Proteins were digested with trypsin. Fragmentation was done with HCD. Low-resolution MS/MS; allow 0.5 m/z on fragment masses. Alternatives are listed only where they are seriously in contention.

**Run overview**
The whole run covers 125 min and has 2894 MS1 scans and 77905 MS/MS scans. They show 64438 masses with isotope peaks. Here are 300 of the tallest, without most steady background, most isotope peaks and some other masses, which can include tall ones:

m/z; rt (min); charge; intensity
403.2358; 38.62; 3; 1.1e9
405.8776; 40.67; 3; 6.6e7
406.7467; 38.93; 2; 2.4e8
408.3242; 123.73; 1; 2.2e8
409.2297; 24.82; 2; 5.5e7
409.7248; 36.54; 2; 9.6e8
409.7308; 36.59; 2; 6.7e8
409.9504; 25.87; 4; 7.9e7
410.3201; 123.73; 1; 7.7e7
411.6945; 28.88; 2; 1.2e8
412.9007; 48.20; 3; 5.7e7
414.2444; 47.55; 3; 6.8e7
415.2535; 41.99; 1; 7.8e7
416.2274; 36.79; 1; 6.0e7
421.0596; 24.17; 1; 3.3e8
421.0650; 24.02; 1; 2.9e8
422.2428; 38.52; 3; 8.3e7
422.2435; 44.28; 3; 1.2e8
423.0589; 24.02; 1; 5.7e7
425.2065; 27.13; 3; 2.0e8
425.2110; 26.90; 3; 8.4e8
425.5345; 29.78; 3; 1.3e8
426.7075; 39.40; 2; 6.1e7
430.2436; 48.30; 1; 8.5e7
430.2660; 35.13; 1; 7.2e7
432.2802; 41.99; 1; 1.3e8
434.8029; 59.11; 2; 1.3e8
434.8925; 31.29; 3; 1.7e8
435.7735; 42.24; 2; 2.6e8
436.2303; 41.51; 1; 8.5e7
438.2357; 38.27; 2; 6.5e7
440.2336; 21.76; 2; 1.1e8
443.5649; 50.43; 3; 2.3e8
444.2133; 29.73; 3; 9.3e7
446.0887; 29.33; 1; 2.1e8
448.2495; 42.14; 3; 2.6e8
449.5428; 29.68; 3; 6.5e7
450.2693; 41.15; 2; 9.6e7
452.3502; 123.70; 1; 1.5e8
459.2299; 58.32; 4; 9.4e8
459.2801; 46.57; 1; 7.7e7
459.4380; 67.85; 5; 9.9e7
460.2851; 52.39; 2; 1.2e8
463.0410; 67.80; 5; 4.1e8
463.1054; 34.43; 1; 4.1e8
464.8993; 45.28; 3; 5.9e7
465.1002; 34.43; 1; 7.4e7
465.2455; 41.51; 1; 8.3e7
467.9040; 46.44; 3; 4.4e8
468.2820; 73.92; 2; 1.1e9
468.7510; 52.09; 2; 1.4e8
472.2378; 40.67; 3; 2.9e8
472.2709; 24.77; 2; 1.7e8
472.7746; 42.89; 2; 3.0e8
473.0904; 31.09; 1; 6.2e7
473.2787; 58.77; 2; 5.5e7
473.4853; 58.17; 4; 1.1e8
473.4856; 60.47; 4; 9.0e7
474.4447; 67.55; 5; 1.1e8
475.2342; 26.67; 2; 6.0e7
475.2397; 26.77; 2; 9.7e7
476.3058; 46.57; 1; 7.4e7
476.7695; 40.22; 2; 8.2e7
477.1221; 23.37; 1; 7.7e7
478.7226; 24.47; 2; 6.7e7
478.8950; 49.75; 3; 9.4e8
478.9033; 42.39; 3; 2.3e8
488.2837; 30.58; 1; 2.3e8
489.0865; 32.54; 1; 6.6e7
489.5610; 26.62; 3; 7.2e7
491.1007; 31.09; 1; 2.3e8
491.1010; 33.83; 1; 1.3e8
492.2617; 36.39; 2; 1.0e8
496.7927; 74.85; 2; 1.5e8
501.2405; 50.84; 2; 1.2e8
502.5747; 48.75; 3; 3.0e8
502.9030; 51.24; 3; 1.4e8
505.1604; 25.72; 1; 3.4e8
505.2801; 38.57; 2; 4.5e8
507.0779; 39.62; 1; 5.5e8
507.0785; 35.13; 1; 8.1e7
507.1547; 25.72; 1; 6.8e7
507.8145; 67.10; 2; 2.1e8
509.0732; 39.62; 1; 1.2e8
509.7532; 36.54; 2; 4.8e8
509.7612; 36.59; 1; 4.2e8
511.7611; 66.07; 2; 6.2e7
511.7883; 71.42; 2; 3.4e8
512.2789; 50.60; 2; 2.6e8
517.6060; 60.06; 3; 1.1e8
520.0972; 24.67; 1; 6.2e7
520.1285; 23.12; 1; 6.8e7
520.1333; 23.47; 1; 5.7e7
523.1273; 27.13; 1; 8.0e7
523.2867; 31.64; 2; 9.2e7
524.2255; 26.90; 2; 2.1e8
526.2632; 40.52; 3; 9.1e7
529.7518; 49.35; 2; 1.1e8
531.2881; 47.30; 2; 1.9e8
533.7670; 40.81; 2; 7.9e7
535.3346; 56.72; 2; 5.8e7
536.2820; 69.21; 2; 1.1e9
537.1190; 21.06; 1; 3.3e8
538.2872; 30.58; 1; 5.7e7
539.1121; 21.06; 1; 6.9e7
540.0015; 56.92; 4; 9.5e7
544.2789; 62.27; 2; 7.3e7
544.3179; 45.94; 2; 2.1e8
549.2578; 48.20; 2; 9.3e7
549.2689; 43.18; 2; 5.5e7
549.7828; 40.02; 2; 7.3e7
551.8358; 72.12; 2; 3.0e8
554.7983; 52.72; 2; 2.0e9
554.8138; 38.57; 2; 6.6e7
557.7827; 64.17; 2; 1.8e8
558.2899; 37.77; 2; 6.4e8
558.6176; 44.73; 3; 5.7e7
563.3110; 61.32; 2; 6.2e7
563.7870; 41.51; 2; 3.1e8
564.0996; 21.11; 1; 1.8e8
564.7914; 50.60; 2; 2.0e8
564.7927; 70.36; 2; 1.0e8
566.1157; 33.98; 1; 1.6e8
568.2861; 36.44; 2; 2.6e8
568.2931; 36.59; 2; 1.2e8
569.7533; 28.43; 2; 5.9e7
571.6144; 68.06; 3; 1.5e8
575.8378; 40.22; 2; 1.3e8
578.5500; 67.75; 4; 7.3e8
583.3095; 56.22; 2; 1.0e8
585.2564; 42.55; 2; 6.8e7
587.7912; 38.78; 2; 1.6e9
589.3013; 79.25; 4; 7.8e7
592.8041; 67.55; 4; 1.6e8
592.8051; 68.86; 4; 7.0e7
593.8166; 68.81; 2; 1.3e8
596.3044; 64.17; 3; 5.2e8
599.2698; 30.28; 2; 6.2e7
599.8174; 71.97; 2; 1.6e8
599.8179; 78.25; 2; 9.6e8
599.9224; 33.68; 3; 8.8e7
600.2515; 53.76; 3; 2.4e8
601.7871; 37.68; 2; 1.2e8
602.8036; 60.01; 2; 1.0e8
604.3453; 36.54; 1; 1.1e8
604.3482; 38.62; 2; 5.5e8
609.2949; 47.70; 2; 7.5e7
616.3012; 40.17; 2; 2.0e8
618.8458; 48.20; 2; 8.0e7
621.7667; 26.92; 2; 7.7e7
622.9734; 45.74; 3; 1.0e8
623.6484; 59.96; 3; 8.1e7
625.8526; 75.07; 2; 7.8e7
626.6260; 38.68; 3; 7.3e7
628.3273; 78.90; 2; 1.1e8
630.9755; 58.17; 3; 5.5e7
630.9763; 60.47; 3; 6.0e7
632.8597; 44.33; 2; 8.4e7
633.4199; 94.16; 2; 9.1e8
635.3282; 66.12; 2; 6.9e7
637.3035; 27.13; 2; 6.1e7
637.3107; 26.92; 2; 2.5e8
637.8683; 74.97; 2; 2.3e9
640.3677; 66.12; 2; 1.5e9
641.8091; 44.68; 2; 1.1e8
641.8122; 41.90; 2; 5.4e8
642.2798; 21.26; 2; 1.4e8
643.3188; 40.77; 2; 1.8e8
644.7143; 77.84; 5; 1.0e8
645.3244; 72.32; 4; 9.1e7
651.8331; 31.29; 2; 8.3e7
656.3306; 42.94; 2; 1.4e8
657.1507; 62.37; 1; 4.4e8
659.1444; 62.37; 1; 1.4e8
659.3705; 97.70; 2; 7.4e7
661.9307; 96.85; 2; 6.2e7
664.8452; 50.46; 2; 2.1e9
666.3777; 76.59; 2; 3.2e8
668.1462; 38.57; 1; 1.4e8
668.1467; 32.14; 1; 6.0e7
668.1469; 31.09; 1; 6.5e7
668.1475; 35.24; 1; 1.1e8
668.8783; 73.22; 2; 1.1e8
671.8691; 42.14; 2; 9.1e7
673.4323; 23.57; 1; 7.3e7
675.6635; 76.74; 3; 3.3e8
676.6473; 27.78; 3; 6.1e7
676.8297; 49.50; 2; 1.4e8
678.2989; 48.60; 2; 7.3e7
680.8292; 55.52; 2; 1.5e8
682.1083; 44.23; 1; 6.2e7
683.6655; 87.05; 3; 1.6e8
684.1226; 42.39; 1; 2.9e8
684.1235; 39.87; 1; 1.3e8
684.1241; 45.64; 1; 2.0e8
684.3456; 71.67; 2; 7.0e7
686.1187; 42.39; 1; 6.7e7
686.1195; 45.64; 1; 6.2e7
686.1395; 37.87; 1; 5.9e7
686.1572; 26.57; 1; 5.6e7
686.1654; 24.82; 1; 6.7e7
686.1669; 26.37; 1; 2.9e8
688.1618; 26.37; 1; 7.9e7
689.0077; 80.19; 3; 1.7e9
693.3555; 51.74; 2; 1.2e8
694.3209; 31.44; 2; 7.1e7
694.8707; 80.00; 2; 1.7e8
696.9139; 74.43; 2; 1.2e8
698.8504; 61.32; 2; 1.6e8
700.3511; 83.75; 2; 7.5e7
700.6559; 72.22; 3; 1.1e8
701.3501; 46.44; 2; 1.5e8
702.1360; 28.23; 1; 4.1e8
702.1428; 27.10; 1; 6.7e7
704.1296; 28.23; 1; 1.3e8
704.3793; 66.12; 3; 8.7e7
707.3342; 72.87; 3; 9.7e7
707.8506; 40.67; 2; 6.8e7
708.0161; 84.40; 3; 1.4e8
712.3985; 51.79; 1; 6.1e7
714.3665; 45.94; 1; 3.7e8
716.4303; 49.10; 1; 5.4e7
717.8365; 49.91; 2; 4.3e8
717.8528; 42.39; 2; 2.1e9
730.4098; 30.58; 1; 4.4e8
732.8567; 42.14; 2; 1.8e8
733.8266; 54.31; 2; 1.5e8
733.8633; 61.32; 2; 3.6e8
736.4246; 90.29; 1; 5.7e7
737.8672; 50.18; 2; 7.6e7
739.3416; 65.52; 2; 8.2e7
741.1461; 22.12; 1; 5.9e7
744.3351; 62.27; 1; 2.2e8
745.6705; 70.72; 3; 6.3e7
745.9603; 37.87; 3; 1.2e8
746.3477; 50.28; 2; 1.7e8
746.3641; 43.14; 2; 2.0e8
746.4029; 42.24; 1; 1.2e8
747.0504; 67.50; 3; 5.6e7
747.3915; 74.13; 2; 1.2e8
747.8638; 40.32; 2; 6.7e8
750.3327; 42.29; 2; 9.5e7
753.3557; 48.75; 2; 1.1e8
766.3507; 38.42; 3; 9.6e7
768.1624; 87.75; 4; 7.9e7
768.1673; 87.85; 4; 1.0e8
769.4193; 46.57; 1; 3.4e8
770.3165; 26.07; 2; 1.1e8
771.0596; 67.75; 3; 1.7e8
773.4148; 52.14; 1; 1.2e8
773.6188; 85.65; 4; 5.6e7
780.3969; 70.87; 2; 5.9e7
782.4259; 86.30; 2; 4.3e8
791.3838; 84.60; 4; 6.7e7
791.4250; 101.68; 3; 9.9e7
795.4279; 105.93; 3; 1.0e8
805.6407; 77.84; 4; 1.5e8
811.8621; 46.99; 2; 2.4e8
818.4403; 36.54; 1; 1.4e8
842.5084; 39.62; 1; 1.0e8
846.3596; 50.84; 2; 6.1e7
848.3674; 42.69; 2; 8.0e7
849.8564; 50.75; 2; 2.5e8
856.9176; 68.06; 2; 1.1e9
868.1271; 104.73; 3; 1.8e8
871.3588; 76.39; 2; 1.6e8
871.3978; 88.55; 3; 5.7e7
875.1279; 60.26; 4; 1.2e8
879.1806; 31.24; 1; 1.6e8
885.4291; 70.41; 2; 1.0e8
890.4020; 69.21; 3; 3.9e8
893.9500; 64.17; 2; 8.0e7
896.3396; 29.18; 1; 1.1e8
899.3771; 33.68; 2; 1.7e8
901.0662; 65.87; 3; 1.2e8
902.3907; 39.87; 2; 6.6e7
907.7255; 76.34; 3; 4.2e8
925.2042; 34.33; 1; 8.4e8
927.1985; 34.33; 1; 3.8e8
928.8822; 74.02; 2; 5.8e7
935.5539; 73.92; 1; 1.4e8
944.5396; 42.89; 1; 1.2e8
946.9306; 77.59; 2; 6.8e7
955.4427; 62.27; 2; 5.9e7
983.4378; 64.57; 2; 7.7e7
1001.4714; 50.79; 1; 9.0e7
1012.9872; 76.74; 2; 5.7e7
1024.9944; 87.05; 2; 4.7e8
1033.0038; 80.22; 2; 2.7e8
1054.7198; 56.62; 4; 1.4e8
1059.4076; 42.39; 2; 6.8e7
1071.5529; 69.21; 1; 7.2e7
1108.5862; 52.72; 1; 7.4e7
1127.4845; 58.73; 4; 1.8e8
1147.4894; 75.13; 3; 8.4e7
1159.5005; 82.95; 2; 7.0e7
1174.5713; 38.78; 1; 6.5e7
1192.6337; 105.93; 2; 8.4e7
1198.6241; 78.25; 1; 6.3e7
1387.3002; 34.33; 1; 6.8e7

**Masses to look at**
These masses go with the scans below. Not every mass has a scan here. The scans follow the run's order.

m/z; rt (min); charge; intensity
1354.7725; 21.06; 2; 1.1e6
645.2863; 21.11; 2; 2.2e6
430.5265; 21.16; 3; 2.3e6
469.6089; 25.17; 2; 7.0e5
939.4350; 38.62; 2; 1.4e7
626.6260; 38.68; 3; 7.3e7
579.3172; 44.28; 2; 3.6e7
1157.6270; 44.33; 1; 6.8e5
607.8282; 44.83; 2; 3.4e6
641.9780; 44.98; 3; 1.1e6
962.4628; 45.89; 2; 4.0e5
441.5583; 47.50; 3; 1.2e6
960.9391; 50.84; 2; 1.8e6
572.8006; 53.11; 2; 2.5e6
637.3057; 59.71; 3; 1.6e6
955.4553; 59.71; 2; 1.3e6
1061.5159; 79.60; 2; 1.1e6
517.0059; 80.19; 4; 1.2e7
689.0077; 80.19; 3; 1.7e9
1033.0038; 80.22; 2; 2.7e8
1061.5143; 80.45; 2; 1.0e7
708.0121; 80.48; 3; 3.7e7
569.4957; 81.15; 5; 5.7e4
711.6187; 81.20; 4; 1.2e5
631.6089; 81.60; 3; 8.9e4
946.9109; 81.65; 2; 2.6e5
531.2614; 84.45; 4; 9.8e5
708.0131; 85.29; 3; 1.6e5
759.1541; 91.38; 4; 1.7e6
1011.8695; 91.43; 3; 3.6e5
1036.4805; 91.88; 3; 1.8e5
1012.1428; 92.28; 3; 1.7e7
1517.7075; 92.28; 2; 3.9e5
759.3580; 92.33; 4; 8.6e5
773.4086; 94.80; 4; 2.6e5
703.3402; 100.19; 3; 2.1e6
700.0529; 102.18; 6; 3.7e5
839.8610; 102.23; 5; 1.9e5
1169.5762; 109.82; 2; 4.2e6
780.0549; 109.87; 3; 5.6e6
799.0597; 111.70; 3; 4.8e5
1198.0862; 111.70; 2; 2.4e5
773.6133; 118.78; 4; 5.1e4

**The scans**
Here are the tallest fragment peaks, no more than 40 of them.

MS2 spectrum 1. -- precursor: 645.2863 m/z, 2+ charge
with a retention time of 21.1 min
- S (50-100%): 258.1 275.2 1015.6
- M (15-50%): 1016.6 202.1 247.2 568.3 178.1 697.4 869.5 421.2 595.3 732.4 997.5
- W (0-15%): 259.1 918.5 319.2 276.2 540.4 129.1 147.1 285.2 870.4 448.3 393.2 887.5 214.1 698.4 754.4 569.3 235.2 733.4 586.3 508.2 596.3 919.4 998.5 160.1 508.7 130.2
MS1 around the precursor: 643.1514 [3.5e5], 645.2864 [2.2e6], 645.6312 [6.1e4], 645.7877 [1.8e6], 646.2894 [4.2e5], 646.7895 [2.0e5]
Best hit: HHPGEHFEGDK
Probability: 0.99
Fragment assignments:
m/z 129.1: y1-18
m/z 147.1: y1
m/z 247.2: a2
m/z 275.2: b2
m/z 319.2: y3
m/z 448.3: y4
m/z 508.2: y9^2+
m/z 595.3: y5
m/z 596.3: y5 13C
m/z 732.4: y6
m/z 733.4: y6 13C
m/z 918.5: y8
m/z 919.4: y8 13C
m/z 997.5: y9-18
m/z 1015.6: y9
m/z 1016.6: y9 13C

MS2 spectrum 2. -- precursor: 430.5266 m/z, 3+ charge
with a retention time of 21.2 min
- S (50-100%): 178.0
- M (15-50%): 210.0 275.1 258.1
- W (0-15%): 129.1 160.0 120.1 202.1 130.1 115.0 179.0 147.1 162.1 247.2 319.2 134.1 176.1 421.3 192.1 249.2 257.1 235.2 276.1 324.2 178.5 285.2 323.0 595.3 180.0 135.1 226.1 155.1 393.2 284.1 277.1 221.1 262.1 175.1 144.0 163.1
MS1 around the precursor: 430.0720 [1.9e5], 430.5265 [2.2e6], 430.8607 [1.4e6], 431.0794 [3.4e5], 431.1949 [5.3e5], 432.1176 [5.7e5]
The same neutral mass as scan 1, in a different charge state and at about the same time. The peaks in common include that scan's b2, y1, y3 and y5.
Best hit: HHPGEHFEGDK
Probability: 0.99
Fragment assignments:
m/z 120.1: immonium F
m/z 129.1: y1-18 or b2-18^2+
m/z 147.1: y1
m/z 160.0: y3^2+
m/z 247.2: a2
m/z 257.1: b2-18
m/z 262.1: y2
m/z 275.1: b2
m/z 319.2: y3
m/z 595.3: y5

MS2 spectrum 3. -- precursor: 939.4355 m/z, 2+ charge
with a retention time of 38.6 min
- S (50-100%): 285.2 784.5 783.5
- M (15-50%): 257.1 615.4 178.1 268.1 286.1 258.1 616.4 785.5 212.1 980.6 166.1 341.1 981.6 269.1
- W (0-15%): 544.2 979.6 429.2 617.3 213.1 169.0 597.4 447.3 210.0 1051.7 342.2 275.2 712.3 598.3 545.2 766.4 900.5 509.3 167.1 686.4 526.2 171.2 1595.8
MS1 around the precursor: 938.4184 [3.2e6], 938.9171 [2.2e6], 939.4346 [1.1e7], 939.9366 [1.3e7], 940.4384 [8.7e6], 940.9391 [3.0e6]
Best hit: FHPDTDDAPVPAPAGDQK
Probability: 0.99
Fragment assignments:
m/z 257.1: a2
m/z 275.2: y2
m/z 285.2: b2
m/z 429.2: y4-18
m/z 447.3: y4
m/z 597.4: y6-18
m/z 598.3: b5
m/z 615.4: y6
m/z 686.4: y7
m/z 766.4: y8-17
m/z 783.5: y8
m/z 979.6: y10

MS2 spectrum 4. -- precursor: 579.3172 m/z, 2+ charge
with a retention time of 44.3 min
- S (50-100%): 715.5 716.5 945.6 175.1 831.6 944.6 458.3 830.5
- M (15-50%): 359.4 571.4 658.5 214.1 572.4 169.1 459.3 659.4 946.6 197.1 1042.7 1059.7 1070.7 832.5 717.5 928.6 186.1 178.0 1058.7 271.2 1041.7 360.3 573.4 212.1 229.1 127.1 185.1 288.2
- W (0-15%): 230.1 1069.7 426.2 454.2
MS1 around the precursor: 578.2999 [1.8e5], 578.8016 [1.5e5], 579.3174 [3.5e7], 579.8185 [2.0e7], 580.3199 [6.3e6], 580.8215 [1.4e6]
Best hit: VNNDGSLVALR
Probability: 0.99
Fragment assignments:
m/z 175.1: y1
m/z 186.1: a2
m/z 197.1: b2-17
m/z 214.1: b2
m/z 271.2: y2-17
m/z 288.2: y2
m/z 359.4: y3
m/z 426.2: b4-17
m/z 458.3: y4
m/z 571.4: y5
m/z 658.5: y6
m/z 715.5: y7
m/z 830.5: y8
m/z 944.6: y9
m/z 1041.7: y10-17
m/z 1058.7: y10

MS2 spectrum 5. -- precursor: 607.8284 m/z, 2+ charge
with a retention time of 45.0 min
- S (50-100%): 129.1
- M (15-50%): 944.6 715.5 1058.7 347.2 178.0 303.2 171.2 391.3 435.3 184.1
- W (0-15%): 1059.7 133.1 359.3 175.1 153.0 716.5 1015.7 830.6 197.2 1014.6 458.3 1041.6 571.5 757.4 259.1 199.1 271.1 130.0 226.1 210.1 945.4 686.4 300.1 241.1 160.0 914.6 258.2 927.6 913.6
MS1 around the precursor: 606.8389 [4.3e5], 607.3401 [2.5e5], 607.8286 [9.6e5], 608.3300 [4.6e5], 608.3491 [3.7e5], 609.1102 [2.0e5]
Against scan 4, the neutral mass is about 57.02 Da heavier. Recurring here: that scan's y1, y3, y4, y5, y7, y8, y9 and y10. Shifted by that mass: scan 4's b2 to 271.1.
Best hit: (cam)-VNNDGSLVALR
Probability: 0.85
Fragment assignments:
m/z 129.1: a1
m/z 175.1: y1
m/z 271.1: b2
m/z 359.3: y3
m/z 458.3: y4
m/z 571.5: y5
m/z 715.5: y7
m/z 716.5: y7 13C
m/z 757.4: b7
m/z 830.6: y8
m/z 944.6: y9
m/z 1041.6: y10-17
m/z 1058.7: y10
m/z 1059.7: y10 13C

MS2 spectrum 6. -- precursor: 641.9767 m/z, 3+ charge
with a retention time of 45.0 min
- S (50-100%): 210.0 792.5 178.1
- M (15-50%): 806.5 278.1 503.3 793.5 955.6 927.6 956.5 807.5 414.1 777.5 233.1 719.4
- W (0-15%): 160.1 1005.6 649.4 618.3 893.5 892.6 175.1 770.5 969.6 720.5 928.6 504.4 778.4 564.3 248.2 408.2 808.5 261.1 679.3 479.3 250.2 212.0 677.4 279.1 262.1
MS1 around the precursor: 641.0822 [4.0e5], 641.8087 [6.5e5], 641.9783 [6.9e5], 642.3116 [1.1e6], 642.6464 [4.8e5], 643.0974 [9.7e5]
Best hit: LGAH(cam)QLDYYSTDTQVR
Probability: 0.45
Alternative assignments: (cam)-LGAHQLDYYSTDTQVR 0.25
The peaks do not settle the modification site.
Fragment assignments (first sequence):
m/z 175.1: y1
m/z 503.3: y4
m/z 504.4: y4 13C
m/z 564.3: b5
m/z 618.3: y5
m/z 677.4: b6
m/z 719.4: y6
m/z 792.5: b7
m/z 793.5: b7 13C
m/z 806.5: y7
m/z 807.5: y7 13C
m/z 955.6: b8
m/z 969.6: y8

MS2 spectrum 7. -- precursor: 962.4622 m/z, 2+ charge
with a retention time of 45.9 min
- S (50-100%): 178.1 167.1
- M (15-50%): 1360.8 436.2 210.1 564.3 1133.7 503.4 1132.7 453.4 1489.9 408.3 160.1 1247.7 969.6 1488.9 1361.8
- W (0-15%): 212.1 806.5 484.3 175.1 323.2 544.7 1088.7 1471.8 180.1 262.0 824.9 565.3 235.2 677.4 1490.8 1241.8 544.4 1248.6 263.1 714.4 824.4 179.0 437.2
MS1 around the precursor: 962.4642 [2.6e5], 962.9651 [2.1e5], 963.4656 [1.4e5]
Best hit: (cam)-LGAHQLDYYSTDTQVR
Probability: 0.45
Alternative assignments: LGAH(cam)QLDYYSTDTQVR 0.30
The peaks do not settle the modification site.
Fragment assignments (first sequence):
m/z 175.1: y1
m/z 210.1: b2-18
m/z 408.3: a4
m/z 436.2: b4
m/z 437.2: b4 13C
m/z 503.4: y4
m/z 564.3: b5
m/z 565.3: b5 13C
m/z 677.4: b6
m/z 806.5: y7
m/z 969.6: y8
m/z 1132.7: y9
m/z 1247.7: y10
m/z 1248.6: y10 13C
m/z 1360.8: y11
m/z 1361.8: y11 13C
m/z 1471.8: y12-17
m/z 1488.9: y12
m/z 1489.9: y12 13C

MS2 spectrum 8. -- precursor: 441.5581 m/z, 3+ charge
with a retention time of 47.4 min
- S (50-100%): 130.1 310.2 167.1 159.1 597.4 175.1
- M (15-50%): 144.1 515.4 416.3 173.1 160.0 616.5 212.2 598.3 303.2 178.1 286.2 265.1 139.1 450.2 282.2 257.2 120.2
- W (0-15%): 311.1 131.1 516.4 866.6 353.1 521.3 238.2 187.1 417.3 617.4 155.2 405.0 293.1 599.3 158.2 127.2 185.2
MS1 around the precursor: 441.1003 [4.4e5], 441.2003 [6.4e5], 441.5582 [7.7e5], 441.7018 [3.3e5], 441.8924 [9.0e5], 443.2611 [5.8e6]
Best hit: (cam)-HDPGGWTVIQR
Probability: 0.50
Alternative assignments: H(cam)DPGGWTVIQR 0.20
The peaks do not settle the modification site.
Fragment assignments (first sequence):
m/z 158.2: y1-17
m/z 159.1: immonium W
m/z 167.1: a1
m/z 175.1: y1
m/z 282.2: a2
m/z 286.2: y2-17
m/z 303.2: y2
m/z 310.2: b2
m/z 405.0: b7^2+
m/z 416.3: y3
m/z 417.3: y3 13C
m/z 515.4: y4
m/z 516.4: y4 13C
m/z 521.3: b5
m/z 616.5: y5
m/z 617.4: y5 13C

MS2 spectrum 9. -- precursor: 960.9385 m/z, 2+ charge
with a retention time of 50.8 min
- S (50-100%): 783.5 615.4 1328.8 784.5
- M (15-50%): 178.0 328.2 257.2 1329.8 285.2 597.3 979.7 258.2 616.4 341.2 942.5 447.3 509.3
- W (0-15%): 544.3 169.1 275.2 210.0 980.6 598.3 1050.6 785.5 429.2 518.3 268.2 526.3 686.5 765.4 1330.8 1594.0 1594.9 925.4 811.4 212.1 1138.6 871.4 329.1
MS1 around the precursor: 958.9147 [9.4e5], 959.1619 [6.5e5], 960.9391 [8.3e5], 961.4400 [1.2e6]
Against scan 3, this peptide measures about 43.01 Da heavier. Recurring here: that scan's y2, y4, y6, y7, y8 and y10. Shifted by that mass: scan 3's b2 to 328.2.
Best hit: (carb)-FHPDTDDAPVPAPAGDQK
Probability: 0.75
Fragment assignments:
m/z 257.2: y2-18
m/z 275.2: y2
m/z 328.2: b2
m/z 447.3: y4
m/z 518.3: y5
m/z 597.3: y6-18
m/z 615.4: y6
m/z 616.4: y6 13C
m/z 686.5: y7
m/z 765.4: y8-18
m/z 783.5: y8
m/z 784.5: y8 13C
m/z 871.4: b7
m/z 925.4: b8-17
m/z 942.5: b8
m/z 979.7: y10
m/z 980.6: y10 13C
m/z 1050.6: y11
m/z 1138.6: b10
m/z 1594.0: y16
m/z 1594.9: y16 13C

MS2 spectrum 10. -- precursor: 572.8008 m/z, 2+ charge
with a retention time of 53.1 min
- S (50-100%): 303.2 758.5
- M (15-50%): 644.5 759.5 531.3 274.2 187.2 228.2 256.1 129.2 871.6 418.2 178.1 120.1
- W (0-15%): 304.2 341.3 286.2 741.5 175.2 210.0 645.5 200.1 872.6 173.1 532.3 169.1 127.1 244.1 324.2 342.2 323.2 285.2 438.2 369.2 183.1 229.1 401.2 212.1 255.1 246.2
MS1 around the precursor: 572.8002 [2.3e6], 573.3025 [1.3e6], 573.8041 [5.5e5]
Best hit: GDTINLLDQR
Probability: 0.99
Fragment assignments:
m/z 173.1: b2
m/z 175.2: y1
m/z 246.2: a3
m/z 256.1: b3-18
m/z 274.2: b3
m/z 285.2: y2-18
m/z 286.2: y2-17
m/z 303.2: y2
m/z 369.2: b4-18
m/z 401.2: y3-17
m/z 418.2: y3
m/z 531.3: y4
m/z 532.3: y4 13C
m/z 644.5: y5
m/z 645.5: y5 13C
m/z 741.5: y6-17
m/z 758.5: y6
m/z 759.5: y6 13C
m/z 871.6: y7
m/z 872.6: y7 13C

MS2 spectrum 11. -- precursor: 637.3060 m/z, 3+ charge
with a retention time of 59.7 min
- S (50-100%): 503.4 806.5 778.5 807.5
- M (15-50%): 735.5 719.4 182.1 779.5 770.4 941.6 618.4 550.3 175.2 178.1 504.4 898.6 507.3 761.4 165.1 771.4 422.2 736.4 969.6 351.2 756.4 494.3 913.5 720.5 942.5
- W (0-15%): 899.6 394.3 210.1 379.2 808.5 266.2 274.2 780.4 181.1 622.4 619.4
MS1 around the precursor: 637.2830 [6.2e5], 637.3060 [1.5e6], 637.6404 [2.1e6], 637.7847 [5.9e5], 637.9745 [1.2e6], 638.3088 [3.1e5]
Best hit: (carb)-LGAHQLDYYSTDTQVR
Probability: 0.55
Fragment assignments:
m/z 175.2: y1
m/z 274.2: y2
m/z 394.3: a4
m/z 422.2: b4
m/z 503.4: y4
m/z 504.4: y4 13C
m/z 550.3: b5
m/z 618.4: y5
m/z 619.4: y5 13C
m/z 719.4: y6
m/z 720.5: y6 13C
m/z 761.4: b7-17
m/z 778.5: b7
m/z 779.5: b7 13C
m/z 806.5: y7
m/z 807.5: y7 13C
m/z 941.6: b8
m/z 942.5: b8 13C
m/z 969.6: y8

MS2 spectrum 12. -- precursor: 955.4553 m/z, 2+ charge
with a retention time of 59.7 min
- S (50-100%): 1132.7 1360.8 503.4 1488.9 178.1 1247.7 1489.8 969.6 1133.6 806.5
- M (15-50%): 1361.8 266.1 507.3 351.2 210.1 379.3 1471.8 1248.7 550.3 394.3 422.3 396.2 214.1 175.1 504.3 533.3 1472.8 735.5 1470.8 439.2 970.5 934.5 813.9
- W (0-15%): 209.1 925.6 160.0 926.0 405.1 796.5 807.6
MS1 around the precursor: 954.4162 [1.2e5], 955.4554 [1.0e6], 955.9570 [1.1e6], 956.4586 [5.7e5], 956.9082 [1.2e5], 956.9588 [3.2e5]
Best hit: (carb)-LGAHQLDYYSTDTQVR
Probability: 0.80
Fragment assignments:
m/z 175.1: y1
m/z 214.1: b2
m/z 394.3: a4
m/z 422.3: b4
m/z 503.4: y4
m/z 504.3: y4 13C
m/z 533.3: b5-17
m/z 550.3: b5
m/z 806.5: y7
m/z 807.6: y7 13C
m/z 969.6: y8
m/z 970.5: y8 13C
m/z 1132.7: y9
m/z 1133.6: y9 13C
m/z 1247.7: y10
m/z 1248.7: y10 13C
m/z 1360.8: y11
m/z 1361.8: y11 13C
m/z 1470.8: y12-18
m/z 1488.9: y12
m/z 1489.8: y12 13C

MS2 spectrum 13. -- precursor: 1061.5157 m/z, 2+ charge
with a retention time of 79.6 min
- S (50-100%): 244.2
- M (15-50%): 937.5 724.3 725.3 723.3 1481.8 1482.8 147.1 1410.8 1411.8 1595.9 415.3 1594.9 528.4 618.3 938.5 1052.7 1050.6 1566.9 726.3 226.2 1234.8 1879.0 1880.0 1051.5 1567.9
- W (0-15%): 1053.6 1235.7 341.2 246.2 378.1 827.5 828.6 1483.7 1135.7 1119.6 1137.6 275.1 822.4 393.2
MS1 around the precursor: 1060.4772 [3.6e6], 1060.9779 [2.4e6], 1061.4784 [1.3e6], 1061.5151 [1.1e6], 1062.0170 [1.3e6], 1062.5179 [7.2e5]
Best hit: FFEH(cam)FGDLSSADAILGNPK
Probability: 0.45
Alternative assignments: FFE(cam)HFGDLSSADAILGNPK 0.15; (cam)-FFEHFGDLSSADAILGNPK 0.10
The peaks do not settle the modification site.
Fragment assignments (first sequence):
m/z 147.1: y1
m/z 226.2: y2-18
m/z 244.2: y2
m/z 341.2: y3-17
m/z 415.3: y4
m/z 528.4: y5
m/z 618.3: b4
m/z 822.4: b6
m/z 827.5: y8
m/z 937.5: b7
m/z 938.5: b7 13C
m/z 1050.6: b8
m/z 1051.5: b8 13C
m/z 1052.7: parent-18^2+
m/z 1119.6: b9-18
m/z 1137.6: b9
m/z 1410.8: b12
m/z 1411.8: b12 13C
m/z 1481.8: b13
m/z 1482.8: b13 13C
m/z 1594.9: b14
m/z 1595.9: b14 13C
m/z 1879.0: b17
m/z 1880.0: b17 13C

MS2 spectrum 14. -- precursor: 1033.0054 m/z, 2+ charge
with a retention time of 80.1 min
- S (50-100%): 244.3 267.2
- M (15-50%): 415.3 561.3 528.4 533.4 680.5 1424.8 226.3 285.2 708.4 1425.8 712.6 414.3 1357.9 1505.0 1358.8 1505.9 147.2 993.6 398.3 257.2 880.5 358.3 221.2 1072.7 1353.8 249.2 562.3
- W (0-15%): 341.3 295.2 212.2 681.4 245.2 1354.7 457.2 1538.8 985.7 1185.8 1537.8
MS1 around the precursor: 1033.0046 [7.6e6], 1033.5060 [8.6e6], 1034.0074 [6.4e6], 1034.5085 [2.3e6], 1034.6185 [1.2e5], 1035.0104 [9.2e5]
Best hit: FFEHFGDLSSADAILGNPK
Probability: 0.99
Fragment assignments:
m/z 147.2: y1
m/z 226.3: y2-18
m/z 244.3: y2
m/z 267.2: a2
m/z 295.2: b2
m/z 341.3: y3-17
m/z 358.3: y3
m/z 398.3: y4-17
m/z 415.3: y4
m/z 528.4: y5
m/z 533.4: a4
m/z 561.3: b4
m/z 562.3: b4 13C
m/z 680.5: a5
m/z 708.4: b5
m/z 712.6: y7
m/z 880.5: b7
m/z 985.7: y10
m/z 993.6: b8
m/z 1072.7: y11
m/z 1185.8: y12
m/z 1353.8: b12
m/z 1354.7: b12 13C
m/z 1357.9: y14
m/z 1358.8: y14 13C
m/z 1424.8: b13
m/z 1425.8: b13 13C
m/z 1505.0: y15
m/z 1505.9: y15 13C
m/z 1537.8: b14
m/z 1538.8: b14 13C

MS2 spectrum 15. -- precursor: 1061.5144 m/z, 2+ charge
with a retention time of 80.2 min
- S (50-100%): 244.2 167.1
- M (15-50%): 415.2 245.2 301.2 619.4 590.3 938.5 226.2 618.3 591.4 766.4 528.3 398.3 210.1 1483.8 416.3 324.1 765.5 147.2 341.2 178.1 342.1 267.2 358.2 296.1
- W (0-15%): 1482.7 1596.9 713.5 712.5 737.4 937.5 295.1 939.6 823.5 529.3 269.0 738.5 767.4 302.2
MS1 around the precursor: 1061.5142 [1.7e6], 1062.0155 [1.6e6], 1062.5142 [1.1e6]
Compared with scan 14, this peptide measures about 57.02 Da heavier. The peaks in common include that scan's b2, y1, y2, y3, y4, y5 and y7. Shifted by that mass: scan 14's b4 to 618.3, b5 to 765.5, b7 to 937.5.
Best hit: FFEH(cam)FGDLSSADAILGNPK
Probability: 0.50
Alternative assignments: FFE(cam)HFGDLSSADAILGNPK 0.20
The peaks do not settle the modification site.
Fragment assignments (first sequence):
m/z 147.2: y1
m/z 226.2: y2-18
m/z 244.2: y2
m/z 267.2: a2
m/z 295.1: b2
m/z 341.2: y3-17
m/z 358.2: y3
m/z 398.3: y4-17
m/z 415.2: y4
m/z 528.3: y5
m/z 590.3: a4
m/z 618.3: b4
m/z 712.5: y7
m/z 737.4: a5
m/z 765.5: b5
m/z 937.5: b7

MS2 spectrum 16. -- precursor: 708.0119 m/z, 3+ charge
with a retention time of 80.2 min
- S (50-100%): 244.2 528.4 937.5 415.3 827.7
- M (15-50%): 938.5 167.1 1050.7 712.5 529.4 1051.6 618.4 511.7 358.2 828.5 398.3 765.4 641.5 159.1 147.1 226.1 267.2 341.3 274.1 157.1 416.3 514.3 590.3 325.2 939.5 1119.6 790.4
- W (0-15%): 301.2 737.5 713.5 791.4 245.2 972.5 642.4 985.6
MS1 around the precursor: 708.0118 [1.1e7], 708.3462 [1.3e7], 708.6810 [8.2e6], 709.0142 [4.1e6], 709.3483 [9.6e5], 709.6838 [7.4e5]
Best hit: FFEH(cam)FGDLSSADAILGNPK
Probability: 0.30
Alternative assignments: (cam)-FFEHFGDLSSADAILGNPK 0.30; FFE(cam)HFGDLSSADAILGNPK 0.10
The peaks do not settle the modification site.
Fragment assignments (first sequence):
m/z 147.1: y1
m/z 244.2: y2
m/z 267.2: a2
m/z 341.3: y3-17
m/z 358.2: y3
m/z 398.3: y4-17
m/z 415.3: y4
m/z 416.3: y4 13C
m/z 528.4: y5
m/z 529.4: y5 13C
m/z 590.3: a4
m/z 618.4: b4
m/z 641.5: y6
m/z 642.4: y6 13C
m/z 712.5: y7
m/z 713.5: y7 13C
m/z 765.4: b5
m/z 827.7: y8
m/z 828.5: y8 13C
m/z 937.5: b7
m/z 938.5: b7 13C
m/z 985.6: y10
m/z 1050.7: b8
m/z 1119.6: b9-18

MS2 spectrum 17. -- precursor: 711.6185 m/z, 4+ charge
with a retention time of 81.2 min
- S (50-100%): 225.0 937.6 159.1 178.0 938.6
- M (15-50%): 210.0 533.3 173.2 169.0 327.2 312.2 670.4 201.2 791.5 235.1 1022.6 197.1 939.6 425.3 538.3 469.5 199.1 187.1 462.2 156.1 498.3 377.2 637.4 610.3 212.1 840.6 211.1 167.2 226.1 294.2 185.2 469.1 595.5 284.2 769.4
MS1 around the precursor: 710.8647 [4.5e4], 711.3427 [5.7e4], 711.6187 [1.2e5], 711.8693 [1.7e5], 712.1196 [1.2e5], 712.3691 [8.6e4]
Best hit: SHSLLVTLAC(cam)HLPNDFTPAVHASLDK
Probability: 0.90
Fragment assignments:
m/z 197.1: a2
m/z 225.0: b2
m/z 284.2: a3
m/z 294.2: b3-18
m/z 312.2: b3
m/z 425.3: b4
m/z 462.2: y4
m/z 469.5: y9^2+
m/z 533.3: y5
m/z 538.3: b5
m/z 610.3: b11^2+
m/z 637.4: b6
m/z 670.4: y6
m/z 769.4: y7
m/z 840.6: y8
m/z 937.6: y9
m/z 938.6: y9 13C

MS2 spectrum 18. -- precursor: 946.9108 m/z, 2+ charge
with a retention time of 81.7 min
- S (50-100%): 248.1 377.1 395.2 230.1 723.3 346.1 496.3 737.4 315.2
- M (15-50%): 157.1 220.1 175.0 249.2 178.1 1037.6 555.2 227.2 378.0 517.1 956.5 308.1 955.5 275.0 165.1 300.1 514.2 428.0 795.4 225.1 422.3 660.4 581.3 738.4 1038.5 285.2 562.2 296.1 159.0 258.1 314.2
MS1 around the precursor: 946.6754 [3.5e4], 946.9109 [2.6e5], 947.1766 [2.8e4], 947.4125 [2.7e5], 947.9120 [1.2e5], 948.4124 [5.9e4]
Best hit: C(cam)SFC(cam)NAVVMSHGTLYF
Probability: 0.85
Fragment assignments:
m/z 220.1: a2
m/z 230.1: b2-18
m/z 248.1: b2
m/z 395.2: b3
m/z 555.2: b4
m/z 737.4: y6
m/z 738.4: y6 13C
m/z 955.5: y8

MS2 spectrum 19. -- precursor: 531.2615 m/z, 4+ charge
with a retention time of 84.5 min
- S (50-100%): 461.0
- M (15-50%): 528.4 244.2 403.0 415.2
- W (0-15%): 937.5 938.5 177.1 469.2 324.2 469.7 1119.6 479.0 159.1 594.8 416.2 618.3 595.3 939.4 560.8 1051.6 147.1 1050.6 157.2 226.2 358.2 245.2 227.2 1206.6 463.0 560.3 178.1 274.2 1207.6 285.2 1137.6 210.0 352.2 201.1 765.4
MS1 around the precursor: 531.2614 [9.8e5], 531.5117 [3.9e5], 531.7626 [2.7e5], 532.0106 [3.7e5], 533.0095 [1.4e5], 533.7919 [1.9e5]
Against scan 14, the neutral mass is about 57.02 Da heavier. The peaks in common include that scan's y1, y2, y3, y4 and y5. Moved by the same mass: that scan's b2 to 352.2, b4 to 618.3, b5 to 765.4, b7 to 937.5, b8 to 1050.6.
Best hit: (cam)-FFEHFGDLSSADAILGNPK
Probability: 0.65
Fragment assignments:
m/z 147.1: y1
m/z 226.2: y2-18
m/z 244.2: y2
m/z 324.2: a2
m/z 352.2: b2
m/z 358.2: y3
m/z 403.0: b6-18^2+
m/z 415.2: y4
m/z 416.2: y4 13C
m/z 469.2: b7^2+
m/z 528.4: y5
m/z 560.3: b9-18^2+
m/z 618.3: b4
m/z 765.4: b5
m/z 937.5: b7
m/z 1050.6: b8
m/z 1119.6: b9-18
m/z 1137.6: b9
m/z 1206.6: b10-18
m/z 1207.6: b10-18 13C

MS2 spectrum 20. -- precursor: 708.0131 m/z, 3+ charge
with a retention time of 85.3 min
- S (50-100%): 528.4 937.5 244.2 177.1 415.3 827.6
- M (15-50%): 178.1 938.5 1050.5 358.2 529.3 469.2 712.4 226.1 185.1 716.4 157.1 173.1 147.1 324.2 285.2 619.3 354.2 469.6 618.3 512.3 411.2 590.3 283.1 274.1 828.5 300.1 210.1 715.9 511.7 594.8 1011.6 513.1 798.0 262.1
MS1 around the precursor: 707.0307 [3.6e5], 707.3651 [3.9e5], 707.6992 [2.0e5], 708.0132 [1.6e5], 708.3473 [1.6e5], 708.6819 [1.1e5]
Best hit: FFEH(cam)FGDLSSADAILGNPK
Probability: 0.35
Alternative assignments: (cam)-FFEHFGDLSSADAILGNPK 0.25; FFE(cam)HFGDLSSADAILGNPK 0.10
The peaks do not settle the modification site.
Fragment assignments (first sequence):
m/z 147.1: y1
m/z 226.1: y2-18
m/z 244.2: y2
m/z 358.2: y3
m/z 415.3: y4
m/z 469.2: b7^2+
m/z 528.4: y5
m/z 529.3: y5 13C
m/z 590.3: a4
m/z 618.3: b4
m/z 712.4: y7
m/z 798.0: b14^2+
m/z 827.6: y8
m/z 828.5: y8 13C
m/z 937.5: b7
m/z 938.5: b7 13C
m/z 1050.5: b8

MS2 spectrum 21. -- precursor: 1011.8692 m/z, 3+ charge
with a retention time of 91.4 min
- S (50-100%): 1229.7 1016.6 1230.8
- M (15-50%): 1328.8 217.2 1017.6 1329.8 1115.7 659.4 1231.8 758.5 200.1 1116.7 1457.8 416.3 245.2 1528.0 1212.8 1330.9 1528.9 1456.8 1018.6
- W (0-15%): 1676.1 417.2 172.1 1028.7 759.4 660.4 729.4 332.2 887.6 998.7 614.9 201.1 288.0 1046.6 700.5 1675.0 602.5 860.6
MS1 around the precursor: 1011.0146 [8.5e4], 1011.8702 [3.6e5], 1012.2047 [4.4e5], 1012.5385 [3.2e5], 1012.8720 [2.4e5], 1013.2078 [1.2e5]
Best hit: MLSAEEKASVLSLFAKVNVEEVGGEALGR
Probability: 0.99
Fragment assignments:
m/z 217.2: a2
m/z 245.2: b2
m/z 332.2: b3
m/z 416.3: y4
m/z 602.5: y6
m/z 659.4: y7
m/z 660.4: y7 13C
m/z 758.5: y8
m/z 759.4: y8 13C
m/z 860.6: b8
m/z 887.6: y9
m/z 1016.6: y10
m/z 1017.6: y10 13C
m/z 1028.7: b10-18
m/z 1046.6: b10
m/z 1115.7: y11
m/z 1116.7: y11 13C
m/z 1212.8: y12-17
m/z 1229.7: y12
m/z 1230.8: y12 13C
m/z 1328.8: y13
m/z 1329.8: y13 13C
m/z 1456.8: y14
m/z 1528.0: y15
m/z 1528.9: y15 13C
m/z 1675.0: y16

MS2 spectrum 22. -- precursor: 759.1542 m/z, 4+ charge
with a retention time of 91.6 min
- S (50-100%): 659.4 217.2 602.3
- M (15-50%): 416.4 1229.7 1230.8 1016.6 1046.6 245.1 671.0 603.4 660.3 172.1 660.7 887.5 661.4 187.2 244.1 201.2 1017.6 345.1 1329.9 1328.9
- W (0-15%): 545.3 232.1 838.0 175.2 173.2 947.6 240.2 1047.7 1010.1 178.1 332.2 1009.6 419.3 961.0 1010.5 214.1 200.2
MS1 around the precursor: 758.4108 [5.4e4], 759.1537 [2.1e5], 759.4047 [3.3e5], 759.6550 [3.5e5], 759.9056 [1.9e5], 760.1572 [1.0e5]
Same neutral mass as scan 21, in a different charge state and at about the same time. The peaks in common include scan 21's b10, y4, y6, y7, y9, y10, y12 and y13.
Best hit: MLSAEEKASVLSLFAKVNVEEVGGEALGR
Probability: 0.99
Fragment assignments:
m/z 175.2: y1
m/z 214.1: y2-18
m/z 217.2: a2
m/z 232.1: y2
m/z 245.1: b2
m/z 332.2: b3
m/z 345.1: y3
m/z 416.4: y4
m/z 545.3: y5
m/z 602.3: y6
m/z 603.4: y6 13C
m/z 659.4: y7
m/z 660.3: y7 13C
m/z 838.0: y16^2+
m/z 887.5: y9
m/z 947.6: b9
m/z 1009.6: b19^2+
m/z 1016.6: y10
m/z 1017.6: y10 13C
m/z 1046.6: b10
m/z 1047.7: b10 13C
m/z 1229.7: y12
m/z 1328.9: y13

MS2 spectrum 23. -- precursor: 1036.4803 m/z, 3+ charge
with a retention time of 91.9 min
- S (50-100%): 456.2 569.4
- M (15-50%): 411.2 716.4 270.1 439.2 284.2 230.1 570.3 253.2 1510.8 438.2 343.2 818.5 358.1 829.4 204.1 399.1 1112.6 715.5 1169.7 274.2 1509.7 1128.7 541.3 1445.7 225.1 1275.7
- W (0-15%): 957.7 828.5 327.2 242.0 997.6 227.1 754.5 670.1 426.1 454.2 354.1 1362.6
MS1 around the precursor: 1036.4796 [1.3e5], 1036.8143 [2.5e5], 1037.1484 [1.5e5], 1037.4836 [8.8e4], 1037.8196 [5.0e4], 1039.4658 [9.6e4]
Best hit: (cam)-DPEGLFLQDNIVAEFSVDENGHM(ox)SATAK
Probability: 0.40
Fragment assignments:
m/z 270.1: b2
m/z 399.1: b3
m/z 438.2: b4-18
m/z 456.2: b4
m/z 541.3: a5 or y15-18^3+
m/z 569.4: b5
m/z 570.3: b5 13C
m/z 716.4: b6
m/z 818.5: y8
m/z 829.4: b7
m/z 957.7: b17-18^2+ or b8
m/z 1275.7: y12
m/z 1362.6: y13
m/z 1445.7: b26^2+
m/z 1509.7: y14

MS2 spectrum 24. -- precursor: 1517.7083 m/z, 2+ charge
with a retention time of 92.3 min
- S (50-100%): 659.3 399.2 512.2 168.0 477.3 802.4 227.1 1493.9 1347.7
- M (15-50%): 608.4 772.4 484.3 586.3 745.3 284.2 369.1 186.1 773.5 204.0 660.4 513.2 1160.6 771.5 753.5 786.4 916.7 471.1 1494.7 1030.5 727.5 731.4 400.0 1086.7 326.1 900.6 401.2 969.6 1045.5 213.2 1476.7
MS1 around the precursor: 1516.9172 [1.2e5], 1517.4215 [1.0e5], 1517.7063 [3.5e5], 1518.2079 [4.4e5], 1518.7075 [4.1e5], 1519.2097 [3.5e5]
Best hit: DPEGLFLQDNIVAEFSVDENGHMSATAK
Probability: 0.99
Fragment assignments:
m/z 213.2: b2
m/z 399.2: b4
m/z 400.0: b4 13C
m/z 477.3: y5
m/z 484.3: a5
m/z 512.2: b5
m/z 513.2: b5 13C
m/z 608.4: y6
m/z 659.3: b6
m/z 660.4: b6 13C
m/z 745.3: y7
m/z 772.4: b7
m/z 802.4: y8
m/z 900.6: b8
m/z 1045.5: y10
m/z 1160.6: y11
m/z 1476.7: y14-17
m/z 1493.9: y14
m/z 1494.7: y14 13C

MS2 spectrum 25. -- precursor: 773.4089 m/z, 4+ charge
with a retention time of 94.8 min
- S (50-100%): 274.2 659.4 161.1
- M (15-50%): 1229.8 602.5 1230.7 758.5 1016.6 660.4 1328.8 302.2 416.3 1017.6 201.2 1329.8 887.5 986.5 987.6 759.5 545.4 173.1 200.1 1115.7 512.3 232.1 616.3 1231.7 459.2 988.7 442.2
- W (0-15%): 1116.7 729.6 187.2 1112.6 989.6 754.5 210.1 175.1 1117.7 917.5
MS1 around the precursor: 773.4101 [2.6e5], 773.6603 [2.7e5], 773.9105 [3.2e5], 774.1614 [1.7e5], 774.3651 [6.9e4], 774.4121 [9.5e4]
Relative to scan 22, the neutral mass is about 57.02 Da heavier. Recurring here: that scan's y4, y5, y6, y7, y9, y10, y12 and y13. Shifted by that mass: scan 22's b2 to 302.2.
Best hit: (cam)-MLSAEEKASVLSLFAKVNVEEVGGEALGR
Probability: 0.60
Alternative assignments: M(cam)LSAEEKASVLSLFAKVNVEEVGGEALGR 0.10
The peaks do not settle the modification site.
Fragment assignments (first sequence):
m/z 161.1: a1
m/z 173.1: y3^2+
m/z 175.1: y1
m/z 232.1: y2
m/z 274.2: a2
m/z 302.2: b2
m/z 416.3: y4
m/z 442.2: b4-18
m/z 459.2: b8^2+
m/z 545.4: y5
m/z 602.5: y6
m/z 659.4: y7
m/z 660.4: y7 13C
m/z 758.5: y8
m/z 759.5: y8 13C
m/z 887.5: y9
m/z 917.5: b8
m/z 986.5: b9-18
m/z 1016.6: y10
m/z 1017.6: y10 13C
m/z 1115.7: y11
m/z 1116.7: y11 13C
m/z 1229.8: y12
m/z 1230.7: y12 13C
m/z 1328.8: y13
m/z 1329.8: y13 13C

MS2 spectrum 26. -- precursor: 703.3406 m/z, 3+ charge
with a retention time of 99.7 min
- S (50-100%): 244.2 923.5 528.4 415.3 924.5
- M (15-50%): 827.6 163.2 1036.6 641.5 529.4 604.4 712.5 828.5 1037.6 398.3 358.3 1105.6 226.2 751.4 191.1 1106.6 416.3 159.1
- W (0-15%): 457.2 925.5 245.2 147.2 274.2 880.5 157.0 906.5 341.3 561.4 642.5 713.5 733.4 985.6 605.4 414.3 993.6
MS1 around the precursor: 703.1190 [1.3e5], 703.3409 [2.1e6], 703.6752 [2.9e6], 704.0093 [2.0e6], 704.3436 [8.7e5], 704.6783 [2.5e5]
Against scan 14, this peptide measures about 43.00 Da heavier. Shared peaks include that scan's y1, y2, y3, y4, y5, y7 and y10. Shifted by that mass: scan 14's b4 to 604.4, b5 to 751.4, b7 to 923.5, b8 to 1036.6.
Best hit: (carb)-FFEHFGDLSSADAILGNPK
Probability: 0.80
Fragment assignments:
m/z 147.2: y1
m/z 163.2: a1
m/z 191.1: b1
m/z 226.2: y2-18
m/z 244.2: y2
m/z 341.3: y3-17
m/z 358.3: y3
m/z 398.3: y4-17
m/z 414.3: y8^2+
m/z 415.3: y4
m/z 416.3: y4 13C
m/z 528.4: y5
m/z 529.4: y5 13C
m/z 604.4: b4
m/z 605.4: b4 13C
m/z 641.5: y6
m/z 642.5: y6 13C
m/z 712.5: y7
m/z 713.5: y7 13C
m/z 733.4: b5-18
m/z 751.4: b5
m/z 827.6: y8
m/z 828.5: y8 13C
m/z 923.5: b7
m/z 924.5: b7 13C
m/z 985.6: y10
m/z 1036.6: b8
m/z 1037.6: b8 13C
m/z 1105.6: b9-18

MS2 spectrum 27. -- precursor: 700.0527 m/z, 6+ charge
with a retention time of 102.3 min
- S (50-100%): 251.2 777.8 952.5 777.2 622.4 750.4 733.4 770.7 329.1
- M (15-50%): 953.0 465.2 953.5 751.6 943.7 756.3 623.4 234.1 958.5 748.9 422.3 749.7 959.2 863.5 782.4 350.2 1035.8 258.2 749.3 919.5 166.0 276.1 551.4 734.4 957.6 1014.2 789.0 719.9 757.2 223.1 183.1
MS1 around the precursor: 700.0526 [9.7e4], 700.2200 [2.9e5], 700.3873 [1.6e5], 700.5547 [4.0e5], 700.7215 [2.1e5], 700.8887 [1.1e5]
Best hit: LHVDPENFKLLGNVLVVVLARHHGSEFTPLLQAEFQK
Probability: 0.90
Fragment assignments:
m/z 251.2: b2
m/z 258.2: y2-17
m/z 276.1: y4^2+
m/z 350.2: b3
m/z 422.3: y3
m/z 465.2: b4
m/z 551.4: y4
m/z 622.4: y5
m/z 623.4: y5 13C
m/z 750.4: y6
m/z 789.0: b14^2+
m/z 863.5: y7
m/z 952.5: b8
m/z 959.2: b26^3+

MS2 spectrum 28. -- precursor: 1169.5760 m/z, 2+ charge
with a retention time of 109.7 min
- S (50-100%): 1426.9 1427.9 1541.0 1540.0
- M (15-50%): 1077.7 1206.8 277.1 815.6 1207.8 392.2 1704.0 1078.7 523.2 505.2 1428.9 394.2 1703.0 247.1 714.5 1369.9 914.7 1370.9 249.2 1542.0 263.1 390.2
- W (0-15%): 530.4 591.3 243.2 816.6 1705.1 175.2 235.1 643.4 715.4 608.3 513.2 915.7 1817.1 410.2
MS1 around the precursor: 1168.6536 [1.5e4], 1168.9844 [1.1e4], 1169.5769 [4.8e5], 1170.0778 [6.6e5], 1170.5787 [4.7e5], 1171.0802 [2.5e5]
Best hit: MDFELYLGYEYVTALQNLR
Probability: 0.99
Fragment assignments:
m/z 175.2: y1
m/z 247.1: b2
m/z 394.2: b3
m/z 505.2: b4-18
m/z 523.2: b4
m/z 530.4: y4
m/z 608.3: a5
m/z 643.4: y5
m/z 714.5: y6
m/z 715.4: y6 13C
m/z 815.6: y7
m/z 816.6: y7 13C
m/z 914.7: y8
m/z 915.7: y8 13C
m/z 1077.7: y9
m/z 1078.7: y9 13C
m/z 1206.8: y10
m/z 1207.8: y10 13C
m/z 1369.9: y11
m/z 1370.9: y11 13C
m/z 1426.9: y12
m/z 1427.9: y12 13C
m/z 1540.0: y13
m/z 1541.0: y13 13C
m/z 1703.0: y14
m/z 1704.0: y14 13C

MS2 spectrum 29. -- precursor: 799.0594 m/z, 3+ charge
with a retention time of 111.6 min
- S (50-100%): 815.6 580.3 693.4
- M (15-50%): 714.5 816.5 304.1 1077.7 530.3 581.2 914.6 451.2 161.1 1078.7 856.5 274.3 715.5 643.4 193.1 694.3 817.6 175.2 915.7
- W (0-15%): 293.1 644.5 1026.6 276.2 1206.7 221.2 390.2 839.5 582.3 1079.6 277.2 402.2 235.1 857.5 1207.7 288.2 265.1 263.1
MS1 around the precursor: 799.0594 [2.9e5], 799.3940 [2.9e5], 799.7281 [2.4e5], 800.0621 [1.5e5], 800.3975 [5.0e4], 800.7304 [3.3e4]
Against scan 28, this peptide measures about 57.02 Da heavier. Recurring here: that scan's y1, y4, y5, y6, y7, y8, y9 and y10. Moved by the same mass: that scan's b2 to 304.1, b3 to 451.2, b4 to 580.3.
Best hit: (cam)-MDFELYLGYEYVTALQNLR
Probability: 0.65
Alternative assignments: M(cam)DFELYLGYEYVTALQNLR 0.05
The peaks do not settle the modification site.
Fragment assignments (first sequence):
m/z 161.1: a1
m/z 175.2: y1
m/z 276.2: a2
m/z 288.2: y2
m/z 304.1: b2
m/z 402.2: y3
m/z 451.2: b3
m/z 530.3: y4
m/z 580.3: b4
m/z 581.2: b4 13C
m/z 643.4: y5
m/z 693.4: b5
m/z 694.3: b5 13C
m/z 714.5: y6
m/z 715.5: y6 13C
m/z 815.6: y7
m/z 816.5: y7 13C
m/z 856.5: b6
m/z 857.5: b6 13C
m/z 914.6: y8
m/z 915.7: y8 13C
m/z 1026.6: b8
m/z 1077.7: y9
m/z 1078.7: y9 13C
m/z 1206.7: y10
m/z 1207.7: y10 13C

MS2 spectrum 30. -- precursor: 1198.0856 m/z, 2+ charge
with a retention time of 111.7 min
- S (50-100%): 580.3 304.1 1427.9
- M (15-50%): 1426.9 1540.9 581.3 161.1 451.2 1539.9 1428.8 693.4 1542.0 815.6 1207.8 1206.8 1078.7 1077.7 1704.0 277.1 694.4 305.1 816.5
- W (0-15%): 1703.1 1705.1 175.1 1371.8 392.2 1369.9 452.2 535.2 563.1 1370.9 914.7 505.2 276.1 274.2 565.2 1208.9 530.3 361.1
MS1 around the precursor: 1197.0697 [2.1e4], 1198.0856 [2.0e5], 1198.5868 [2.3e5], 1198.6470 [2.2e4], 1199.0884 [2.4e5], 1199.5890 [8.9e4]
Best hit: (cam)-MDFELYLGYEYVTALQNLR
Probability: 0.50
Alternative assignments: M(cam)DFELYLGYEYVTALQNLR 0.15; MD(cam)FELYLGYEYVTALQNLR 0.10
The peaks do not settle the modification site.
Fragment assignments (first sequence):
m/z 161.1: a1
m/z 175.1: y1
m/z 276.1: a2
m/z 304.1: b2
m/z 451.2: b3
m/z 452.2: b3 13C
m/z 530.3: y4
m/z 580.3: b4
m/z 581.3: b4 13C
m/z 693.4: b5
m/z 694.4: b5 13C
m/z 815.6: y7
m/z 816.5: y7 13C
m/z 914.7: y8
m/z 1077.7: y9
m/z 1206.8: y10
m/z 1369.9: y11
m/z 1370.9: y11 13C
m/z 1426.9: y12
m/z 1539.9: y13
m/z 1703.1: y14

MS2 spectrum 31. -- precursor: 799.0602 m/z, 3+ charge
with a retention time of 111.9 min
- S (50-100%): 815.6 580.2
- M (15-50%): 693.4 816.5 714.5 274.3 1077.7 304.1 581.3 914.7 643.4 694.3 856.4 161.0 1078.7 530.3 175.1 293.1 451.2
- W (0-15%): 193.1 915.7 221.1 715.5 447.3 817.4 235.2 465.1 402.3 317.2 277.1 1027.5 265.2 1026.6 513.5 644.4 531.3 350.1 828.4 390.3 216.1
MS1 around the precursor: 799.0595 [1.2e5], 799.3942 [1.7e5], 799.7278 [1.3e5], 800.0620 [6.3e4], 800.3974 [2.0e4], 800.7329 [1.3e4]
Against scan 28, the neutral mass is about 57.02 Da heavier. Recurring here: that scan's y1, y4, y5, y6, y7, y8 and y9. Moved by the same mass: that scan's b2 to 304.1, b3 to 451.2, b4 to 580.2.
Best hit: (cam)-MDFELYLGYEYVTALQNLR
Probability: 0.65
Fragment assignments:
m/z 161.0: a1
m/z 175.1: y1
m/z 304.1: b2
m/z 402.3: y3
m/z 451.2: b3
m/z 513.5: y4-17
m/z 530.3: y4
m/z 531.3: y4 13C
m/z 580.2: b4
m/z 581.3: b4 13C
m/z 643.4: y5
m/z 644.4: y5 13C
m/z 693.4: b5
m/z 694.3: b5 13C
m/z 714.5: y6
m/z 715.5: y6 13C
m/z 815.6: y7
m/z 816.5: y7 13C
m/z 828.4: a6
m/z 856.4: b6
m/z 914.7: y8
m/z 915.7: y8 13C
m/z 1026.6: b8
m/z 1077.7: y9
m/z 1078.7: y9 13C

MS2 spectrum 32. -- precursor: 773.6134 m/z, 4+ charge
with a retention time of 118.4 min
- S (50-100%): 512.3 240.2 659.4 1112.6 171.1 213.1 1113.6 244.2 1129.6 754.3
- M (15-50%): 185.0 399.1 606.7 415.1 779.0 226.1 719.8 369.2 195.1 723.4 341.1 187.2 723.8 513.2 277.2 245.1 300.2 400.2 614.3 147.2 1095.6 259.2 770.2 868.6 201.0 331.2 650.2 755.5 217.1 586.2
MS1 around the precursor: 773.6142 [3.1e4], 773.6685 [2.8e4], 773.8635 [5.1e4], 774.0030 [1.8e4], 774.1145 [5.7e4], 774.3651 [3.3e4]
Best hit: DPEGLFLQDNIVAEFSVDENGH(cam)MSATAK
Probability: 0.15
Alternative assignments: DPEGLFLQD(cam)NIVAEFSVDENGHMSATAK 0.05; DPEGLFLQDNIVAE(cam)FSVDENGHMSATAK 0.05
The peaks do not settle the modification site.
Fragment assignments (first sequence):
m/z 147.2: y1
m/z 195.1: b2-18
m/z 213.1: b2
m/z 399.1: b4
m/z 512.3: b5
m/z 513.2: b5 13C
m/z 659.4: b6
m/z 1129.6: b10

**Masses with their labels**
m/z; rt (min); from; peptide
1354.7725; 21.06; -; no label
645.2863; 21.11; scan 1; HHPGEHFEGDK
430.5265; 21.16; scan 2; HHPGEHFEGDK
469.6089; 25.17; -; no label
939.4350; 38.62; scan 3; FHPDTDDAPVPAPAGDQK
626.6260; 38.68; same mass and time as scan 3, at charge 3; FHPDTDDAPVPAPAGDQK
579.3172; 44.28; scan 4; VNNDGSLVALR
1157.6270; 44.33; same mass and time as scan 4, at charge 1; VNNDGSLVALR
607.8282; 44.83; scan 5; (cam)-VNNDGSLVALR
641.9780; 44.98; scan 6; LGAH(cam)QLDYYSTDTQVR (only a guess)
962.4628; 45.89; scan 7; (cam)-LGAHQLDYYSTDTQVR (only a guess)
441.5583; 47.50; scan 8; (cam)-HDPGGWTVIQR (only a guess)
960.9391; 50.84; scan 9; (carb)-FHPDTDDAPVPAPAGDQK (uncertain)
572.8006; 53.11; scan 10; GDTINLLDQR
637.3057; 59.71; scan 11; (carb)-LGAHQLDYYSTDTQVR (uncertain)
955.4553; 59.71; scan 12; (carb)-LGAHQLDYYSTDTQVR (uncertain)
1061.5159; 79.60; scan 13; FFEH(cam)FGDLSSADAILGNPK (only a guess)
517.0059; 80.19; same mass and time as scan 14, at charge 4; FFEHFGDLSSADAILGNPK
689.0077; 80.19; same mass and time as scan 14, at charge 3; FFEHFGDLSSADAILGNPK
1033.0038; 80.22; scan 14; FFEHFGDLSSADAILGNPK
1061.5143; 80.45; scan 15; FFEH(cam)FGDLSSADAILGNPK (uncertain)
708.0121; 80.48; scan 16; FFEH(cam)FGDLSSADAILGNPK (only a guess)
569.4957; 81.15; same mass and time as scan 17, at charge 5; SHSLLVTLAC(cam)HLPNDFTPAVHASLDK
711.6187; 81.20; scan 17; SHSLLVTLAC(cam)HLPNDFTPAVHASLDK
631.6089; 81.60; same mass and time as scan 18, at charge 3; C(cam)SFC(cam)NAVVMSHGTLYF
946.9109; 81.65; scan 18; C(cam)SFC(cam)NAVVMSHGTLYF
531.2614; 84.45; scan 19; (cam)-FFEHFGDLSSADAILGNPK (uncertain)
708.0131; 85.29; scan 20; FFEH(cam)FGDLSSADAILGNPK (only a guess)
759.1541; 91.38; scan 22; MLSAEEKASVLSLFAKVNVEEVGGEALGR
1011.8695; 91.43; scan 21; MLSAEEKASVLSLFAKVNVEEVGGEALGR
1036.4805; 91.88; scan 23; (cam)-DPEGLFLQDNIVAEFSVDENGHM(ox)SATAK (only a guess)
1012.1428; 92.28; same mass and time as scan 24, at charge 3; DPEGLFLQDNIVAEFSVDENGHMSATAK
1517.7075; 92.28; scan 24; DPEGLFLQDNIVAEFSVDENGHMSATAK
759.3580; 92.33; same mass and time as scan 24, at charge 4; DPEGLFLQDNIVAEFSVDENGHMSATAK
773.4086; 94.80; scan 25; (cam)-MLSAEEKASVLSLFAKVNVEEVGGEALGR (uncertain)
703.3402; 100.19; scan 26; (carb)-FFEHFGDLSSADAILGNPK (uncertain)
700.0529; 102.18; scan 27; LHVDPENFKLLGNVLVVVLARHHGSEFTPLLQAEFQK
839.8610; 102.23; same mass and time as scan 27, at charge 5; LHVDPENFKLLGNVLVVVLARHHGSEFTPLLQAEFQK
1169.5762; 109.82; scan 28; MDFELYLGYEYVTALQNLR
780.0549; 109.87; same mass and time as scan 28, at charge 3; MDFELYLGYEYVTALQNLR
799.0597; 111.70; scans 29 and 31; (cam)-MDFELYLGYEYVTALQNLR (uncertain)
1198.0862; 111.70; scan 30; (cam)-MDFELYLGYEYVTALQNLR (only a guess)
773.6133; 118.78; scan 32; DPEGLFLQDNIVAEFSVDENGH(cam)MSATAK (only a guess)